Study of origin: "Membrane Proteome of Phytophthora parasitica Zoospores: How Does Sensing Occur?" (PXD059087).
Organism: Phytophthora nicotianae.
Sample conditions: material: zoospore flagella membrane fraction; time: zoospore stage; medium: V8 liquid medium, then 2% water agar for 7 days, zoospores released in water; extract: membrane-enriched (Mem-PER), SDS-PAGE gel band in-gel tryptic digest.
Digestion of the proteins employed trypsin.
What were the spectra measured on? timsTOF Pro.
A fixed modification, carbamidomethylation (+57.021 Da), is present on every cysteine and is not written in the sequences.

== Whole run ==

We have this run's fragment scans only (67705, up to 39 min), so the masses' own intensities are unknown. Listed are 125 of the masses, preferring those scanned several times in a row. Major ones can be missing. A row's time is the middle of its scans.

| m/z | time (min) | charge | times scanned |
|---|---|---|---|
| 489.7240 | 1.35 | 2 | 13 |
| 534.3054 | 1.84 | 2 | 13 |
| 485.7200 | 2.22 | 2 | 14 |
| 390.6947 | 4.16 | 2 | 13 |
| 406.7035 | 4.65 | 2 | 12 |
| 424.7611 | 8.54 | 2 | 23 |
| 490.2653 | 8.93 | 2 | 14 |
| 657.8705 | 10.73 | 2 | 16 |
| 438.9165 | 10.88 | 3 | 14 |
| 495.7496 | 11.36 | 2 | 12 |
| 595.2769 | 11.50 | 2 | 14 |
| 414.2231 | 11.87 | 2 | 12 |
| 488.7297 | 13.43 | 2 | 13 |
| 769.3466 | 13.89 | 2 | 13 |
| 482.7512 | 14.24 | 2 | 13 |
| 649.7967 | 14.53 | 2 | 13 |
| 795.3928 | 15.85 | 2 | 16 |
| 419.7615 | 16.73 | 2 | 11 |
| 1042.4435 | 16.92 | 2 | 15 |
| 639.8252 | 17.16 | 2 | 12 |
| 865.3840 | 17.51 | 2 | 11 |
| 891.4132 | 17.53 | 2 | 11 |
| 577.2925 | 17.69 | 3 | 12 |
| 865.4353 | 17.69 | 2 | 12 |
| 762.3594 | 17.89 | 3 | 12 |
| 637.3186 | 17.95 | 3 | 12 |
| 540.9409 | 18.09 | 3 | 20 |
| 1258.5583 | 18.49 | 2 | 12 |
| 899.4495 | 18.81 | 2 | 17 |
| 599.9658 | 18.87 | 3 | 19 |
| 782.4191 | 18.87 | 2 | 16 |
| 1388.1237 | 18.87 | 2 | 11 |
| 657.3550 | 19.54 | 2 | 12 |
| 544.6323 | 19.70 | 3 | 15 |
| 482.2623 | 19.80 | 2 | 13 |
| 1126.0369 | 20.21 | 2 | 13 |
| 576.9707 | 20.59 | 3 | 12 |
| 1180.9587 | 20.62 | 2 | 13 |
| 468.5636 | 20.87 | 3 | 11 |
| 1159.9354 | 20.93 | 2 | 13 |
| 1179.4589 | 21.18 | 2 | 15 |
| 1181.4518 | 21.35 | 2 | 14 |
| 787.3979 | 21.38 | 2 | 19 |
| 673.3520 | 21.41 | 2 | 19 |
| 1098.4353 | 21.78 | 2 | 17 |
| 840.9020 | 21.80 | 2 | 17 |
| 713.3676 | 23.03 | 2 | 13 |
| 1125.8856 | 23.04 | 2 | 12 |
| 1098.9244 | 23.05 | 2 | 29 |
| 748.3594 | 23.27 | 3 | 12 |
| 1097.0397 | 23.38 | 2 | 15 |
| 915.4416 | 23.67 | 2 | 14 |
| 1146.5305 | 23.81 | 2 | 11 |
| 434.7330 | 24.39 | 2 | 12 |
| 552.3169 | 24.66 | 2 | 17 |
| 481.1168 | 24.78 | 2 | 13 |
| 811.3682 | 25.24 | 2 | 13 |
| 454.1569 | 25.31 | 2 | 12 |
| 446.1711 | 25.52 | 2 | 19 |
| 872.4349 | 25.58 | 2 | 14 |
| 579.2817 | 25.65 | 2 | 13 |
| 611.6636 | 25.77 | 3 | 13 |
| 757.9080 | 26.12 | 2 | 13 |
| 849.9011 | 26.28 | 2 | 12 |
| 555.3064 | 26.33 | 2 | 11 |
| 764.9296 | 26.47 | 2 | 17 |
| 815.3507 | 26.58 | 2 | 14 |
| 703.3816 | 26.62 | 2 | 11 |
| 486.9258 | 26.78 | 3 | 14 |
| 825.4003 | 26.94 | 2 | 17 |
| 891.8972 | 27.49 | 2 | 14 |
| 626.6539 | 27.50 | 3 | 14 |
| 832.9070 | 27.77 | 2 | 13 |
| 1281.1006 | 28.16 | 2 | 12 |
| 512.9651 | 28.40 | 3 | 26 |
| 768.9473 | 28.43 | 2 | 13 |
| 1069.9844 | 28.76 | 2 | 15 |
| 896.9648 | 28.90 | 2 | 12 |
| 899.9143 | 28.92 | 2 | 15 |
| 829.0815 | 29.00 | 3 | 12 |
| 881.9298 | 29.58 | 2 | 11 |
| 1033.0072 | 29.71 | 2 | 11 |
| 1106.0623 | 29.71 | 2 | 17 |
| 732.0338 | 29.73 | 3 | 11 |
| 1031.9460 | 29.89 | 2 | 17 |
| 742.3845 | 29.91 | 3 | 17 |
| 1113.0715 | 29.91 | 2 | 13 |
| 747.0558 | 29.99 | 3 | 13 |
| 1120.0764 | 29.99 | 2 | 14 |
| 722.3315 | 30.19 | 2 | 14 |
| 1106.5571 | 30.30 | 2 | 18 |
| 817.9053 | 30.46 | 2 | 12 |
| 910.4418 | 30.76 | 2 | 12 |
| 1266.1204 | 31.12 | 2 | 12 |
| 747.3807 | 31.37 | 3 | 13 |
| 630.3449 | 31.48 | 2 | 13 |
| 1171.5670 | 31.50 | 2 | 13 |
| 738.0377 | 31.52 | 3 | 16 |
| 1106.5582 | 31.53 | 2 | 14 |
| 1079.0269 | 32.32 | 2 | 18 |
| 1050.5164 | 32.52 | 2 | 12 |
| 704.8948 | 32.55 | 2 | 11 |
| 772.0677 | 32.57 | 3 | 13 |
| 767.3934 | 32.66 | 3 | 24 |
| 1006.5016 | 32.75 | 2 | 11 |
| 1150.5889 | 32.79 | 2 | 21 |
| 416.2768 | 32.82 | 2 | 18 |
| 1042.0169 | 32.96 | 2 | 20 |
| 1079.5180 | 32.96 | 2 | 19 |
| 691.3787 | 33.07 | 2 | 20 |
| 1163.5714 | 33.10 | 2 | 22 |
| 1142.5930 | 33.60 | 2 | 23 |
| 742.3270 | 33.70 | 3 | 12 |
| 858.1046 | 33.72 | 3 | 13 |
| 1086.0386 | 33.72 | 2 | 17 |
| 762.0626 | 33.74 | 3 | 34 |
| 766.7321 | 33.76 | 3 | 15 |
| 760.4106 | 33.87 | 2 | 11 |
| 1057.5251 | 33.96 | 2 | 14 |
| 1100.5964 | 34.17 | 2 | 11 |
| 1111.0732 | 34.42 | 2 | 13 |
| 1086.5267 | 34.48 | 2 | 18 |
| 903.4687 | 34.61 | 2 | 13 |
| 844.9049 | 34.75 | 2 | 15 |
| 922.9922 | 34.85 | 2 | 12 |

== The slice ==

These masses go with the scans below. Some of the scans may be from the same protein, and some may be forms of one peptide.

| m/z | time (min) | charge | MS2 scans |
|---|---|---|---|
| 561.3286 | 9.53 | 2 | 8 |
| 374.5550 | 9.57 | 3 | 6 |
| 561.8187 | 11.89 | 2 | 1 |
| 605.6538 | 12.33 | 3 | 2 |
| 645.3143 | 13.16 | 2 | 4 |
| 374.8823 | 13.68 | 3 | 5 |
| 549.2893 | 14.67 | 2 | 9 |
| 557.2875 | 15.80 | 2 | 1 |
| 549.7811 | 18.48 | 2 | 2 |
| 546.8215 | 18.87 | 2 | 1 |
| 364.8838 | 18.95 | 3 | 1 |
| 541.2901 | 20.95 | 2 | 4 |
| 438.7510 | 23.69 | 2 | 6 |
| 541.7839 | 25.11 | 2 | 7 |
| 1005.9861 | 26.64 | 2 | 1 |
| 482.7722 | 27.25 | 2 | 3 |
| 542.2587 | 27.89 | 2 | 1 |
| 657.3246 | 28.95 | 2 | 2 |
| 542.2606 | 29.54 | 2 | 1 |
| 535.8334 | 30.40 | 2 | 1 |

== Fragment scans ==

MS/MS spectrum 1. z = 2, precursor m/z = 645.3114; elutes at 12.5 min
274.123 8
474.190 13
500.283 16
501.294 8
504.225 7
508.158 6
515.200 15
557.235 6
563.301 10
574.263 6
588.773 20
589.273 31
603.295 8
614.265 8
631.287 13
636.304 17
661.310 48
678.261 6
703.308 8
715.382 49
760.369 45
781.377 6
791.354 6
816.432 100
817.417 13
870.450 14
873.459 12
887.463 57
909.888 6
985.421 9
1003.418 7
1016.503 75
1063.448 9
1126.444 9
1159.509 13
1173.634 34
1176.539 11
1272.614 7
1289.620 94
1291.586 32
Annotation:
- y4, 500.283
- y6, 715.382
- y7, 816.432
- y8, 887.463
- y9, 1016.503
- y10, 1176.539
- y10^2, 588.773
- b2, 274.123
- b6, 703.308
- y8-NH3, 870.450
- y10-NH3, 1159.509
- b5-H2O, 557.235
- precursor-H2O^2, 636.304
- precursor, 1289.620
Top hit: ICEATQSPDLR (99%)
From: Importin subunit beta-1 (AM587_10016587, A0A0W8CVL5)

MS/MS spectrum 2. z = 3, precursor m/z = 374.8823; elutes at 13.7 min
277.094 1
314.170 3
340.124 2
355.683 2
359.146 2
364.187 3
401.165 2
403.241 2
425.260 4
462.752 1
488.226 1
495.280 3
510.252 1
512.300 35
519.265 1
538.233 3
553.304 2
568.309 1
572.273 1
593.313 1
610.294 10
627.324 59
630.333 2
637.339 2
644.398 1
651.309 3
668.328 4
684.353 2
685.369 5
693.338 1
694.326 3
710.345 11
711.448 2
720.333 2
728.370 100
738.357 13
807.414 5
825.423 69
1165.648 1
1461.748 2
Annotation:
- y3, 425.260
- y4, 512.300
- y5, 627.324
- y5^2, 314.170
- y6, 728.370
- y7, 825.423
- y8^2, 462.752
- y5-NH3, 610.294
- y6-H2O^2, 355.683
- y7-H2O, 807.414
- internal N[Deamidated]SH, 340.124
- internal PTN[Deamidated]SHI, 651.309
Top hit: VVVPTN[Deamidated]SHIR (99%)
From: Cytochrome c oxidase subunit 2 (cox2, A0A222AK54)

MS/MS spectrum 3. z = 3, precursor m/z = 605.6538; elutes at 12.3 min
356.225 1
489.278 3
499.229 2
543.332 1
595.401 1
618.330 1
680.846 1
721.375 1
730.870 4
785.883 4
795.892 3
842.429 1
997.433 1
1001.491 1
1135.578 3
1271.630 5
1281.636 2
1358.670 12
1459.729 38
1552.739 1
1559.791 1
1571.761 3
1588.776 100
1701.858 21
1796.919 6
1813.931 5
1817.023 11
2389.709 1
Annotation:
- y4, 489.278
- y5, 618.330
- y9, 1001.491
- y11, 1271.630
- y12, 1358.670
- y13, 1459.729
- y14, 1588.776
- y15, 1701.858
- b3, 356.225
- y13-H2O^2, 721.375
- y14-NH3, 1571.761
- y14-H2O^2, 785.883
- y15-H2O^2, 842.429
Top hit: LLETSNRPNATESNLR (99%)
From: Importin subunit beta-1 (AM587_10016587, A0A0W8CVL5)

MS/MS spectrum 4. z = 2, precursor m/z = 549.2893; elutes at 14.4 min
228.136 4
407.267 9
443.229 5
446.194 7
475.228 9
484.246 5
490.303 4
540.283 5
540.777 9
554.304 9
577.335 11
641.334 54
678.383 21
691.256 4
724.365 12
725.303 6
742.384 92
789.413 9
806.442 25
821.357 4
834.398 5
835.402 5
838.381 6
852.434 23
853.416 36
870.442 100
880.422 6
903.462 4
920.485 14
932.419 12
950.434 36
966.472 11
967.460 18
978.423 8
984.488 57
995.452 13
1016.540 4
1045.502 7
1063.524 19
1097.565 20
Annotation:
- y3, 407.267
- y4, 554.304
- y5, 641.334
- y6, 742.384
- y7, 870.442
- y8, 984.488
- b2, 228.136
- b7, 838.381
- y4-CH4SO, 490.303
- y5-CH4SO, 577.335
- y6-CH4SO, 678.383
- y7-CH4SO, 806.442
- y7-H2O, 852.434
- y7-NH3, 853.416
- y8-CH4SO, 920.485
- y8-H2O, 966.472
- y8-NH3, 967.460
- b7-NH3, 821.357
- precursor-H2O^2, 540.283
- precursor-NH3^2, 540.777
- precursor, 1097.565
Top hit: LNQTSM[Oxidation]FIK (99%)
From: Cytochrome c oxidase subunit 2 (cox2, A0A222AK54)

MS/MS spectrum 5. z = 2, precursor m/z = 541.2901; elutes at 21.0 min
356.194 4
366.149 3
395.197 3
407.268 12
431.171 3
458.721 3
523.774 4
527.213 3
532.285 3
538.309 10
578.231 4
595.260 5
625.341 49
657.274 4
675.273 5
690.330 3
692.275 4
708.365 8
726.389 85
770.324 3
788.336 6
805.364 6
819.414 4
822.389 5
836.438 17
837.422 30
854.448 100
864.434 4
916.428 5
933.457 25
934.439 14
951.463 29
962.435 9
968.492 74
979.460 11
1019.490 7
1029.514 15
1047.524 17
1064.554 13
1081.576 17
Against scan 4, the neutral mass is about 16.00 Da lighter. The peaks in common include that scan's y3. Shifted by that mass: that scan's b7 to 822.389, y4 to 538.309, y5 to 625.341, y6 to 726.389, y7 to 854.448.
Annotation:
- y3, 407.268
- y4, 538.309
- y5, 625.341
- y6, 726.389
- y7, 854.448
- y8, 968.492
- b3, 356.194
- b7, 822.389
- y7-H2O, 836.438
- y7-NH3, 837.422
- y8-NH3, 951.463
- b7-NH3, 805.364
- precursor-H2O^2, 532.285
- precursor, 1081.576
- internal SMF, 366.149
Top hit: LNQTSMFIK (99%)
From: Cytochrome c oxidase subunit 2 (cox2, A0A222AK54)

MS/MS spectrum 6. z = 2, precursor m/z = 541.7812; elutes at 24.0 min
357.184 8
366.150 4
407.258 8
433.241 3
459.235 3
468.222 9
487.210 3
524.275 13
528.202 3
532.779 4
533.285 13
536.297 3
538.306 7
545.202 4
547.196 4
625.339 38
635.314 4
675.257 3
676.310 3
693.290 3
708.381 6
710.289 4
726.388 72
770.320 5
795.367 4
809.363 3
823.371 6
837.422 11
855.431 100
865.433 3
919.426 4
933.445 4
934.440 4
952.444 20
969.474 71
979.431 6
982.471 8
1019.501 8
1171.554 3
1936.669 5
Against scan 5, the neutral mass is about 0.98 Da heavier. The peaks in common include scan 5's y3, y4, y5 and y6. Shifted by that mass: that scan's b3 to 357.184, b7 to 823.371, y7 to 855.431, y8 to 969.474.
Annotation:
- y3, 407.258
- y4, 538.306
- y5, 625.339
- y6, 726.388
- y7, 855.431
- y8, 969.474
- b3, 357.184
- b6, 676.310
- b7, 823.371
- y6-H2O, 708.381
- y7-H2O, 837.422
- y8-NH3, 952.444
- b8-NH3, 919.426
- precursor-H2O^2, 532.779
- internal SMF, 366.150
Top hit: LNQ[Deamidated]TSMFIK (99%)
From: Cytochrome c oxidase subunit 2 (cox2, A0A222AK54)

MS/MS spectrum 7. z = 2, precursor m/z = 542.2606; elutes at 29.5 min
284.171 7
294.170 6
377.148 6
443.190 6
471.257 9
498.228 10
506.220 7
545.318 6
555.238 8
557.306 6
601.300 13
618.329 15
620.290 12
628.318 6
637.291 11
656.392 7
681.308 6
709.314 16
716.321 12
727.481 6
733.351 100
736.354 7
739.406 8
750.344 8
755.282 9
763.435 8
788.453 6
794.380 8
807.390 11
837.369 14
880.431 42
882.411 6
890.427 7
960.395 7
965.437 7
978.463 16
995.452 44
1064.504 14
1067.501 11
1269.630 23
Annotation:
- b4, 471.257
- b5, 618.329
- b6, 733.351
- b7, 880.431
- b5-NH3, 601.300
- b6-NH3, 716.321
- internal DFN, 377.148
Top hit: NKIN[Deamidated]FDFNA (50%) or N[Deamidated]KINFDFNA (45%)
The fragments leave the site open.
From: Cytochrome c oxidase subunit 2 (cox2, A0A222AK54)

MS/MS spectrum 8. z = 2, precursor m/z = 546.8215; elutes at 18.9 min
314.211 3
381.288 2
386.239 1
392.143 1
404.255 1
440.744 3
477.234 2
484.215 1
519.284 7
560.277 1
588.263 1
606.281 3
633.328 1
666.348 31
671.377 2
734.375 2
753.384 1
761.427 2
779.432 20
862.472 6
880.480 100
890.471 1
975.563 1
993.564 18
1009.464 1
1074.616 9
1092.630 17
Annotation:
- y3, 404.255
- y4, 519.284
- y5, 666.348
- y6, 779.432
- y7, 880.480
- y7^2, 440.744
- y8, 993.564
- b3, 314.211
- y3-H2O, 386.239
- y6-H2O, 761.427
- y7-H2O, 862.472
- y8-H2O, 975.563
- b6-H2O, 671.377
- precursor, 1092.630
- internal TLFD, 477.234
Top hit: VITLFDEKK (99%)
From: Cytochrome c oxidase subunit 2 (cox2, A0A222AK54)

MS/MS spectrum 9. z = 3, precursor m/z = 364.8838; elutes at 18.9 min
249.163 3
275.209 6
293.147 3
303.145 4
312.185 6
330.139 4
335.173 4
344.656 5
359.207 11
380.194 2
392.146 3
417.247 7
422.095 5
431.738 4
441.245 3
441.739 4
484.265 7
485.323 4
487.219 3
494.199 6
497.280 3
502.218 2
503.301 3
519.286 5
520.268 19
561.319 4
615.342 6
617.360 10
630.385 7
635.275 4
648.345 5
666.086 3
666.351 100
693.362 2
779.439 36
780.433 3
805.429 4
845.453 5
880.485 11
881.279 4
The same neutral mass as scan 8, in a different charge state and at about the same time. The peaks in common include that scan's y4, y5, y6 and y7.
Annotation:
- y2, 275.209
- y4, 519.286
- y5, 666.351
- y6, 779.439
- y7, 880.485
- y8^2, 497.280
- y5-H2O, 648.345
- y7-H2O^2, 431.738
- precursor-NH3^3, 359.207
- internal FDE, 392.146
Top hit: VITLFDEKK (99%)
From: Cytochrome c oxidase subunit 2 (cox2, A0A222AK54)

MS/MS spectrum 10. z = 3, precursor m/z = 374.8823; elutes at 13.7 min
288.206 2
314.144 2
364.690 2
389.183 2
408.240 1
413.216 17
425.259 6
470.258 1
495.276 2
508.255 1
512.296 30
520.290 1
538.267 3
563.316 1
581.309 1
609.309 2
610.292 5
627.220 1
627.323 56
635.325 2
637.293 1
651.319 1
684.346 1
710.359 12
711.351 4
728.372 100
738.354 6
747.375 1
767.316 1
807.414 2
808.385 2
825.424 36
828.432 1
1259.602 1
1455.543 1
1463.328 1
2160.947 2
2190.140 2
The same precursor as scan 2 and at about the same time. Shared peaks include scan 2's y3, y4, y5, y6 and y7.
Annotation:
- y2, 288.206
- y3, 425.259
- y4, 512.296
- y5, 627.323
- y6, 728.372
- y6^2, 364.690
- y7, 825.424
- y7^2, 413.216
- y3-NH3, 408.240
- y5-H2O, 609.309
- y5-NH3, 610.292
- y6-H2O, 710.359
- y6-NH3, 711.351
- y7-H2O, 807.414
Top hit: VVVPTN[Deamidated]SHIR (99%)
From: Cytochrome c oxidase subunit 2 (cox2, A0A222AK54)

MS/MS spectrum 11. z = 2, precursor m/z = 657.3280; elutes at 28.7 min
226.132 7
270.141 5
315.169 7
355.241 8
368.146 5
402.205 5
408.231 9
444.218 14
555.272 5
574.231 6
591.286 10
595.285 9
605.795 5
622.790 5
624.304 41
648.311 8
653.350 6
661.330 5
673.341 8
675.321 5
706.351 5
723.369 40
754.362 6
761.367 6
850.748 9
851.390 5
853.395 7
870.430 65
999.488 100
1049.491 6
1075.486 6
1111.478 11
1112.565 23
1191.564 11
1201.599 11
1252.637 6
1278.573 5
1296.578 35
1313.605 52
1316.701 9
Annotation:
- y3, 408.231
- y5, 624.304
- y6, 723.369
- y7, 870.430
- y8, 999.488
- y9, 1112.565
- b3, 315.169
- b4, 444.218
- b5, 591.286
- y6-NH3, 706.351
- y7-NH3, 853.395
- precursor-H2O^2, 648.311
Top hit: NSLEFVSENFK (99%)
From: Importin subunit beta-1 (AM587_10016587, A0A0W8CVL5)

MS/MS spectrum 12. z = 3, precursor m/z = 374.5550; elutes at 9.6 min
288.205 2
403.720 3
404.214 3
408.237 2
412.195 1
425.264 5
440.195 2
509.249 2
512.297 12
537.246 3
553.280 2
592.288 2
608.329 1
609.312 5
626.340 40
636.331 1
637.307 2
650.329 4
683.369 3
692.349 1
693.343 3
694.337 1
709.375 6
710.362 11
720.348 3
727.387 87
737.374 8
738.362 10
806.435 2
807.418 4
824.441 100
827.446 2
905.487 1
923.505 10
Compared with scan 2, the neutral mass is about 0.98 Da lighter. Shared peaks include scan 2's y3 and y4. Moved by the same mass: that scan's y5 to 626.340, y6 to 727.387, y7 to 824.441.
Annotation:
- y2, 288.205
- y3, 425.264
- y4, 512.297
- y5, 626.340
- y6, 727.387
- y7, 824.441
- y8, 923.505
- y3-NH3, 408.237
- y5-H2O, 608.329
- y5-NH3, 609.312
- y6-H2O, 709.375
- y6-NH3, 710.362
- y7-H2O, 806.435
- y7-NH3, 807.418
- y7-H2O^2, 403.720
- y7-NH3^2, 404.214
- internal PTNSH, 537.246
- internal PTNSHI, 650.329
Top hit: VVVPTNSHIR (99%)
From: Cytochrome c oxidase subunit 2 (cox2, A0A222AK54)

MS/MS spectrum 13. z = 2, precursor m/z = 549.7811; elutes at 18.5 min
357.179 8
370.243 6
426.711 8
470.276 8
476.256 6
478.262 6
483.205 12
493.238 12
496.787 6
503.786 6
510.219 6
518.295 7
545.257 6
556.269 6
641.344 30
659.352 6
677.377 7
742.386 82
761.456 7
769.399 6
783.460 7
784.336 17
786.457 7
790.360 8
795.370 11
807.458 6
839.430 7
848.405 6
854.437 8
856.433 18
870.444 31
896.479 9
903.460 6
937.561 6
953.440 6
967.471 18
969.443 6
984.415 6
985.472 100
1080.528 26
Compared with scan 4, the neutral mass is about 0.98 Da heavier. Shared peaks include scan 4's y5, y6 and y7. Moved by the same mass: scan 4's y8 to 985.472.
Annotation:
- y5, 641.344
- y6, 742.386
- y7, 870.444
- y8, 985.472
- y8^2, 493.238
- b3, 357.179
- b5, 545.257
- y8-H2O, 967.471
Top hit: LN[Deamidated]QTSM[Oxidation]FIK (99%)
From: Cytochrome c oxidase subunit 2 (cox2, A0A222AK54)

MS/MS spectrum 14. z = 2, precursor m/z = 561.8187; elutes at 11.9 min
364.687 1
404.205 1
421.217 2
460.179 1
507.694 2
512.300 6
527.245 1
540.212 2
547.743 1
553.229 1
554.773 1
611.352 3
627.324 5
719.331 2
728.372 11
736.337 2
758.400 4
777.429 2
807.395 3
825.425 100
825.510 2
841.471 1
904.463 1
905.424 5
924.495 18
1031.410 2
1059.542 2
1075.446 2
The same neutral mass as scan 2, in a different charge state, but 2 min earlier. Shared peaks include that scan's y4, y5, y6 and y7.
Annotation:
- y4, 512.300
- y5, 627.324
- y6, 728.372
- y6^2, 364.687
- y7, 825.425
- y8, 924.495
Top hit: VVVPTN[Deamidated]SHIR (99%)
From: Cytochrome c oxidase subunit 2 (cox2, A0A222AK54)

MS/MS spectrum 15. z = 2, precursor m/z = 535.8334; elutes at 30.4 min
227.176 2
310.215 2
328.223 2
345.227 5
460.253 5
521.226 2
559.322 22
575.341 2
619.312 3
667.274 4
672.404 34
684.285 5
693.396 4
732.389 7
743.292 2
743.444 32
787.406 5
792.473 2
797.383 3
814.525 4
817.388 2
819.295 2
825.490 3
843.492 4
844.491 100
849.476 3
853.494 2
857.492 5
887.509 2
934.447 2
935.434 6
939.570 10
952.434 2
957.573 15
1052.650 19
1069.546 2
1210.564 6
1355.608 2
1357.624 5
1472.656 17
Annotation:
- y3, 345.227
- y4, 460.253
- y5, 559.322
- y6, 672.404
- y7, 743.444
- y8, 844.491
- y9, 957.573
- b2, 227.176
- b3, 328.223
- y9-H2O, 939.570
- b3-H2O, 310.215
Top hit: ILTAIVDGIR (99%)
From: Importin subunit beta-1 (AM587_10016587, A0A0W8CVL5)

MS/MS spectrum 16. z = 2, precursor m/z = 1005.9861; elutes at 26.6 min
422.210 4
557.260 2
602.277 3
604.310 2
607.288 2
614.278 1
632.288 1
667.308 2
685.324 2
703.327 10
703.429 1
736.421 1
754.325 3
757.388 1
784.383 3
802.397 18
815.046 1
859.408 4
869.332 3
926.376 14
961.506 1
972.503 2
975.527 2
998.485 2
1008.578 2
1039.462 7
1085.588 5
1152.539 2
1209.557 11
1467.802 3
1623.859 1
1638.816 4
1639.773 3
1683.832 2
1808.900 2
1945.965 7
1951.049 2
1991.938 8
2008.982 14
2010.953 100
Annotation:
- y4, 422.210
- y6, 607.288
- y7, 754.325
- y9, 926.376
- y10, 1039.462
- y11, 1152.539
- y12, 1209.557
- y19, 1808.900
- b7, 632.288
- b8, 703.327
- b9, 802.397
- b10, 859.408
- b11, 972.503
- b12, 1085.588
- b6-H2O, 557.260
- b7-H2O, 614.278
- b8-H2O, 685.324
- b9-H2O, 784.383
- precursor, 2010.953
Top hit: SDAVTTGAVGLIGDM[Oxidation]GQAM[Oxidation]GK (99%)
From: Importin subunit beta-1 (AM587_10016587, A0A0W8CVL5)

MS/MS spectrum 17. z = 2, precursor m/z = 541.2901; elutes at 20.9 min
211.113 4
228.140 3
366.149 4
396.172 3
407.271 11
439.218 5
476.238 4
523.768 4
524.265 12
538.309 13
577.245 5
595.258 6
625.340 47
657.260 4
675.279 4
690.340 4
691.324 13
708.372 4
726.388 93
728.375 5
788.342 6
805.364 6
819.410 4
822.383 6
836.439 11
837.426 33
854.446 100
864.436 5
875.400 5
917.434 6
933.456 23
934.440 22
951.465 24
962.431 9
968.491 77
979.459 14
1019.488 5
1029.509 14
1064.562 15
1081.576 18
Same precursor as scan 5 and at about the same time. Shared peaks include scan 5's b7, y3, y4, y5, y6, y7 and y8.
Annotation:
- y3, 407.271
- y4, 538.309
- y5, 625.340
- y6, 726.388
- y7, 854.446
- y8, 968.491
- b7, 822.383
- y6-H2O, 708.372
- y7-H2O, 836.439
- y7-NH3, 837.426
- y8-NH3, 951.465
- y8-NH3^2, 476.238
- b7-NH3, 805.364
- precursor, 1081.576
- internal SMF, 366.149
Top hit: LNQTSMFIK (99%)
From: Cytochrome c oxidase subunit 2 (cox2, A0A222AK54)

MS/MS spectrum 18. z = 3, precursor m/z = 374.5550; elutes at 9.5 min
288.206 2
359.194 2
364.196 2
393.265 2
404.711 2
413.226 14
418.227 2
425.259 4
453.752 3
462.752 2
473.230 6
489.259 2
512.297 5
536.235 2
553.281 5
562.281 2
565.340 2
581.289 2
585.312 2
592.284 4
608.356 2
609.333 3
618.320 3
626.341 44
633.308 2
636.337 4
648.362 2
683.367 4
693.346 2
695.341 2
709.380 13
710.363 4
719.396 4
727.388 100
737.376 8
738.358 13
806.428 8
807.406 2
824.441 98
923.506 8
Same precursor as scan 12 and at about the same time. Shared peaks include scan 12's y2, y3, y4, y5, y6, y7 and y8.
Annotation:
- y2, 288.206
- y3, 425.259
- y4, 512.297
- y5, 626.341
- y6, 727.388
- y6^2, 364.196
- y7, 824.441
- y8, 923.506
- y6-H2O, 709.380
- y6-NH3, 710.363
- y7-H2O, 806.428
- y7-NH3, 807.406
- y8-NH3^2, 453.752
Top hit: VVVPTNSHIR (99%)
From: Cytochrome c oxidase subunit 2 (cox2, A0A222AK54)

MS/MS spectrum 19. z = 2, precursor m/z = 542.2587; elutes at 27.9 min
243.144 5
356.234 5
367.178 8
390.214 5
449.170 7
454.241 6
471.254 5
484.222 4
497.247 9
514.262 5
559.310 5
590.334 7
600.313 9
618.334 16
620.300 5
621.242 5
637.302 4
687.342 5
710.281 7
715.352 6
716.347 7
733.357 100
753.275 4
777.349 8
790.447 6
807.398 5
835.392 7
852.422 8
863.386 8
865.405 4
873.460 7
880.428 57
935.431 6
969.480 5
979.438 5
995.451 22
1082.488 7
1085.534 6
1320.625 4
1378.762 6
Annotation:
- y8, 969.480
- b2, 243.144
- b3, 356.234
- b4, 471.254
- b5, 618.334
- b6, 733.357
- b6^2, 367.178
- b7, 880.428
- y4-NH3, 449.170
- y6-H2O, 710.281
- b4-NH3, 454.241
- b5-H2O, 600.313
- b6-H2O, 715.352
- b7-NH3, 863.386
- a5, 590.334
Top hit: NKIN[Deamidated]FDFNA (95%)
From: Cytochrome c oxidase subunit 2 (cox2, A0A222AK54)

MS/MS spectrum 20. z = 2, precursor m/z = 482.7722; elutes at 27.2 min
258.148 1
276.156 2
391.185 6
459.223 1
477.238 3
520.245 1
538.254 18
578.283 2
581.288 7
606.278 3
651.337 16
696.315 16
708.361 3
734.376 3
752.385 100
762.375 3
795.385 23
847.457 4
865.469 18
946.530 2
Compared with scan 8, the neutral mass is about 128.10 Da lighter. Moved by the same mass: scan 8's y3 to 276.156 (y2 here), y4 to 391.185 (y3 here), y5 to 538.254 (y4 here), y6 to 651.337 (y5 here), y7 to 752.385 (y6 here).
Annotation:
- y2, 276.156
- y3, 391.185
- y4, 538.254
- y5, 651.337
- y6, 752.385
- y7, 865.469
- y2-H2O, 258.148
- y4-H2O, 520.245
- y6-H2O, 734.376
- y7-H2O, 847.457
- internal TLFD, 477.238
Top hit: VITLFDEK (99%)
From: Cytochrome c oxidase subunit 2 (cox2, A0A222AK54)

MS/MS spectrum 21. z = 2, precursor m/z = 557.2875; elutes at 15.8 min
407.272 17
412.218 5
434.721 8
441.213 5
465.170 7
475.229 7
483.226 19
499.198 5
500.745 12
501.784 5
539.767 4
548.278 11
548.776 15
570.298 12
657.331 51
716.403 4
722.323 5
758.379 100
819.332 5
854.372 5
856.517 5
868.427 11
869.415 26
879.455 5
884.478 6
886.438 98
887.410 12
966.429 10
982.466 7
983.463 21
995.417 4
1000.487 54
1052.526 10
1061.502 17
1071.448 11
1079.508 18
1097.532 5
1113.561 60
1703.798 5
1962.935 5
Against scan 5, this peptide measures about 31.99 Da heavier. Recurring here: scan 5's y3. Shifted by that mass: scan 5's b7 to 854.372, y4 to 570.298, y5 to 657.331, y6 to 758.379, y7 to 886.438.
Annotation:
- y3, 407.272
- y4, 570.298
- y5, 657.331
- y6, 758.379
- y7, 886.438
- y8, 1000.487
- y8^2, 500.745
- b7, 854.372
- y7-H2O, 868.427
- y7-NH3, 869.415
- y7-H2O^2, 434.721
- y8-H2O, 982.466
- y8-NH3, 983.463
- precursor-H2O^2, 548.278
- precursor-NH3^2, 548.776
- precursor, 1113.561
Top hit: LNQTSM[Dioxidation]FIK (90%)
From: Cytochrome c oxidase subunit 2 (cox2, A0A222AK54)

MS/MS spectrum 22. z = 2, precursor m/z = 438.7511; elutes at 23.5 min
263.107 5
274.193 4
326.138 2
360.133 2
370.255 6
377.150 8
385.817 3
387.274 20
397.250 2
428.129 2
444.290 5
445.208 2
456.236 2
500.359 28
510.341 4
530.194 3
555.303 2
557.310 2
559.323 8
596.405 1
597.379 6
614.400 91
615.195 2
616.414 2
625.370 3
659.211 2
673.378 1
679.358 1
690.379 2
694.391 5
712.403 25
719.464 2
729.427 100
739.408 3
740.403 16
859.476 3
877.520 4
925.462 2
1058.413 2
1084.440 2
Annotation:
- y2, 274.193
- y3, 387.274
- y4, 500.359
- y5, 614.400
- y6, 729.427
- b2, 263.107
- b3, 377.150
- y5-NH3, 597.379
- y6-NH3, 712.403
Top hit: FDNILVR (98%)
From: Importin subunit beta-1 (AM587_10016587, A0A0W8CVL5)

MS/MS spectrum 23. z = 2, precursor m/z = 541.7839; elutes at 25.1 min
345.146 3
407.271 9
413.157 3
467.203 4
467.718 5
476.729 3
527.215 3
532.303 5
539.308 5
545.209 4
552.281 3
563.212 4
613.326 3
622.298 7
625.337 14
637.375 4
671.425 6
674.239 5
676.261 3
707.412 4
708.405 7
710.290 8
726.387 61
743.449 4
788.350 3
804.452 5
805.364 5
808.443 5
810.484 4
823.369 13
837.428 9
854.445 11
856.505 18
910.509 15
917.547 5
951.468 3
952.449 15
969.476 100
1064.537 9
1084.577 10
The same precursor as scan 6. A modification may sit on another residue here, which would move the fragments between the two sites. Shared peaks include scan 6's b7, y5, y6 and y8.
Annotation:
- y3, 407.271
- y5, 625.337
- y6, 726.387
- y7, 854.445
- y8, 969.476
- b7, 823.369
- y7-NH3, 837.428
- y8-H2O, 951.468
- y8-NH3, 952.449
- y8-NH3^2, 476.729
- b7-H2O, 805.364
Top hit: LN[Deamidated]QTSMFIK (98%)
From: Cytochrome c oxidase subunit 2 (cox2, A0A222AK54)

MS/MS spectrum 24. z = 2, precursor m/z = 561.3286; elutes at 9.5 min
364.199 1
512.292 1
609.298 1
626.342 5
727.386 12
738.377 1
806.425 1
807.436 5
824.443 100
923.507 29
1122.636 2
Same neutral mass as scan 12, in a different charge state and at about the same time. The peaks in common include that scan's y4, y5, y6, y7 and y8.
Annotation:
- y4, 512.292
- y5, 626.342
- y6, 727.386
- y6^2, 364.199
- y7, 824.443
- y8, 923.507
- y7-H2O, 806.425
Top hit: VVVPTNSHIR (99%)
From: Cytochrome c oxidase subunit 2 (cox2, A0A222AK54)

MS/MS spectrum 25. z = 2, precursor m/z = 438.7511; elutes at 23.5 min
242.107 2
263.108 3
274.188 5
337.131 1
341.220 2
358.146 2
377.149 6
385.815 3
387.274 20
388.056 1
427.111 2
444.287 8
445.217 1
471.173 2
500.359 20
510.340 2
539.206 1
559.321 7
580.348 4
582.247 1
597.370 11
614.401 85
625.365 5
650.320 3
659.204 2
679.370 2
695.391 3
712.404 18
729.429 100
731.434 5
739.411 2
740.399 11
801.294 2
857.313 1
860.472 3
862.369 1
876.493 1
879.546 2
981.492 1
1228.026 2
The same precursor as scan 22 and at about the same time. Recurring here: scan 22's b3, y2, y3, y4, y5 and y6.
Annotation:
- y2, 274.188
- y3, 387.274
- y4, 500.359
- y5, 614.401
- y6, 729.429
- b3, 377.149
- y5-NH3, 597.370
- y6-NH3, 712.404
- precursor, 876.493
- internal NIL, 341.220
Top hit: FDNILVR (99%)
From: Importin subunit beta-1 (AM587_10016587, A0A0W8CVL5)

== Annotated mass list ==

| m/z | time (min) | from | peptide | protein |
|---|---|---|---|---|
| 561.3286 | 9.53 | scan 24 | VVVPTNSHIR | cox2 |
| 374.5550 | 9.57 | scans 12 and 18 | VVVPTNSHIR | cox2 |
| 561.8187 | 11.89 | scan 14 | VVVPTN[Deamidated]SHIR | cox2 |
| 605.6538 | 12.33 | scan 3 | LLETSNRPNATESNLR | Importin subunit beta-1 (A0A0W8CVL5) |
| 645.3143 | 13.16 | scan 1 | ICEATQSPDLR | Importin subunit beta-1 (A0A0W8CVL5) |
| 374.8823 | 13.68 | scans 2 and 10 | VVVPTN[Deamidated]SHIR | cox2 |
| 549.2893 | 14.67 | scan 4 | LNQTSM[Oxidation]FIK | cox2 |
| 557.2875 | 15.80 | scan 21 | LNQTSM[Dioxidation]FIK | cox2 |
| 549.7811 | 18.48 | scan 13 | LN[Deamidated]QTSM[Oxidation]FIK | cox2 |
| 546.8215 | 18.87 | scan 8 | VITLFDEKK | cox2 |
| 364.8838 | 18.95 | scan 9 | VITLFDEKK | cox2 |
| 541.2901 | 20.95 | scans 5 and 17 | LNQTSMFIK | cox2 |
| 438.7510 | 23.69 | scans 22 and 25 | FDNILVR | Importin subunit beta-1 (A0A0W8CVL5) |
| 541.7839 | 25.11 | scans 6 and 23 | LNQ[Deamidated]TSMFIK | cox2 |
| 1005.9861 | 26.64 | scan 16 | SDAVTTGAVGLIGDM[Oxidation]GQAM[Oxidation]GK | Importin subunit beta-1 (A0A0W8CVL5) |
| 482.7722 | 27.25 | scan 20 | VITLFDEK | cox2 |
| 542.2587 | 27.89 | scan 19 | NKIN[Deamidated]FDFNA | cox2 |
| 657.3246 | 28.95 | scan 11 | NSLEFVSENFK | Importin subunit beta-1 (A0A0W8CVL5) |
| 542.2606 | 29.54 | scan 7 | NKIN[Deamidated]FDFNA (site uncertain) | cox2 |
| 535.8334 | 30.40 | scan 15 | ILTAIVDGIR | Importin subunit beta-1 (A0A0W8CVL5) |

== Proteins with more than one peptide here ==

- Scans 1, 3, 11, 15, 16, 22 and 25: 6 peptides of Importin subunit beta-1 (AM587_10016587, A0A0W8CVL5). These scans cover residues 173-182, 199-209, 221-231, 417-423, 499-514 and 794-814 of its 858 residues.
- Scans 2, 4, 5, 6, 7, 8, 9, 10, 12, 13, 14, 17, 18, 19, 20, 21, 23 and 24: 5 peptides of Cytochrome c oxidase subunit 2 (cox2, A0A222AK54). These scans cover residues 60-68, 167-176, 204-212 and 250-258 of its 258 residues.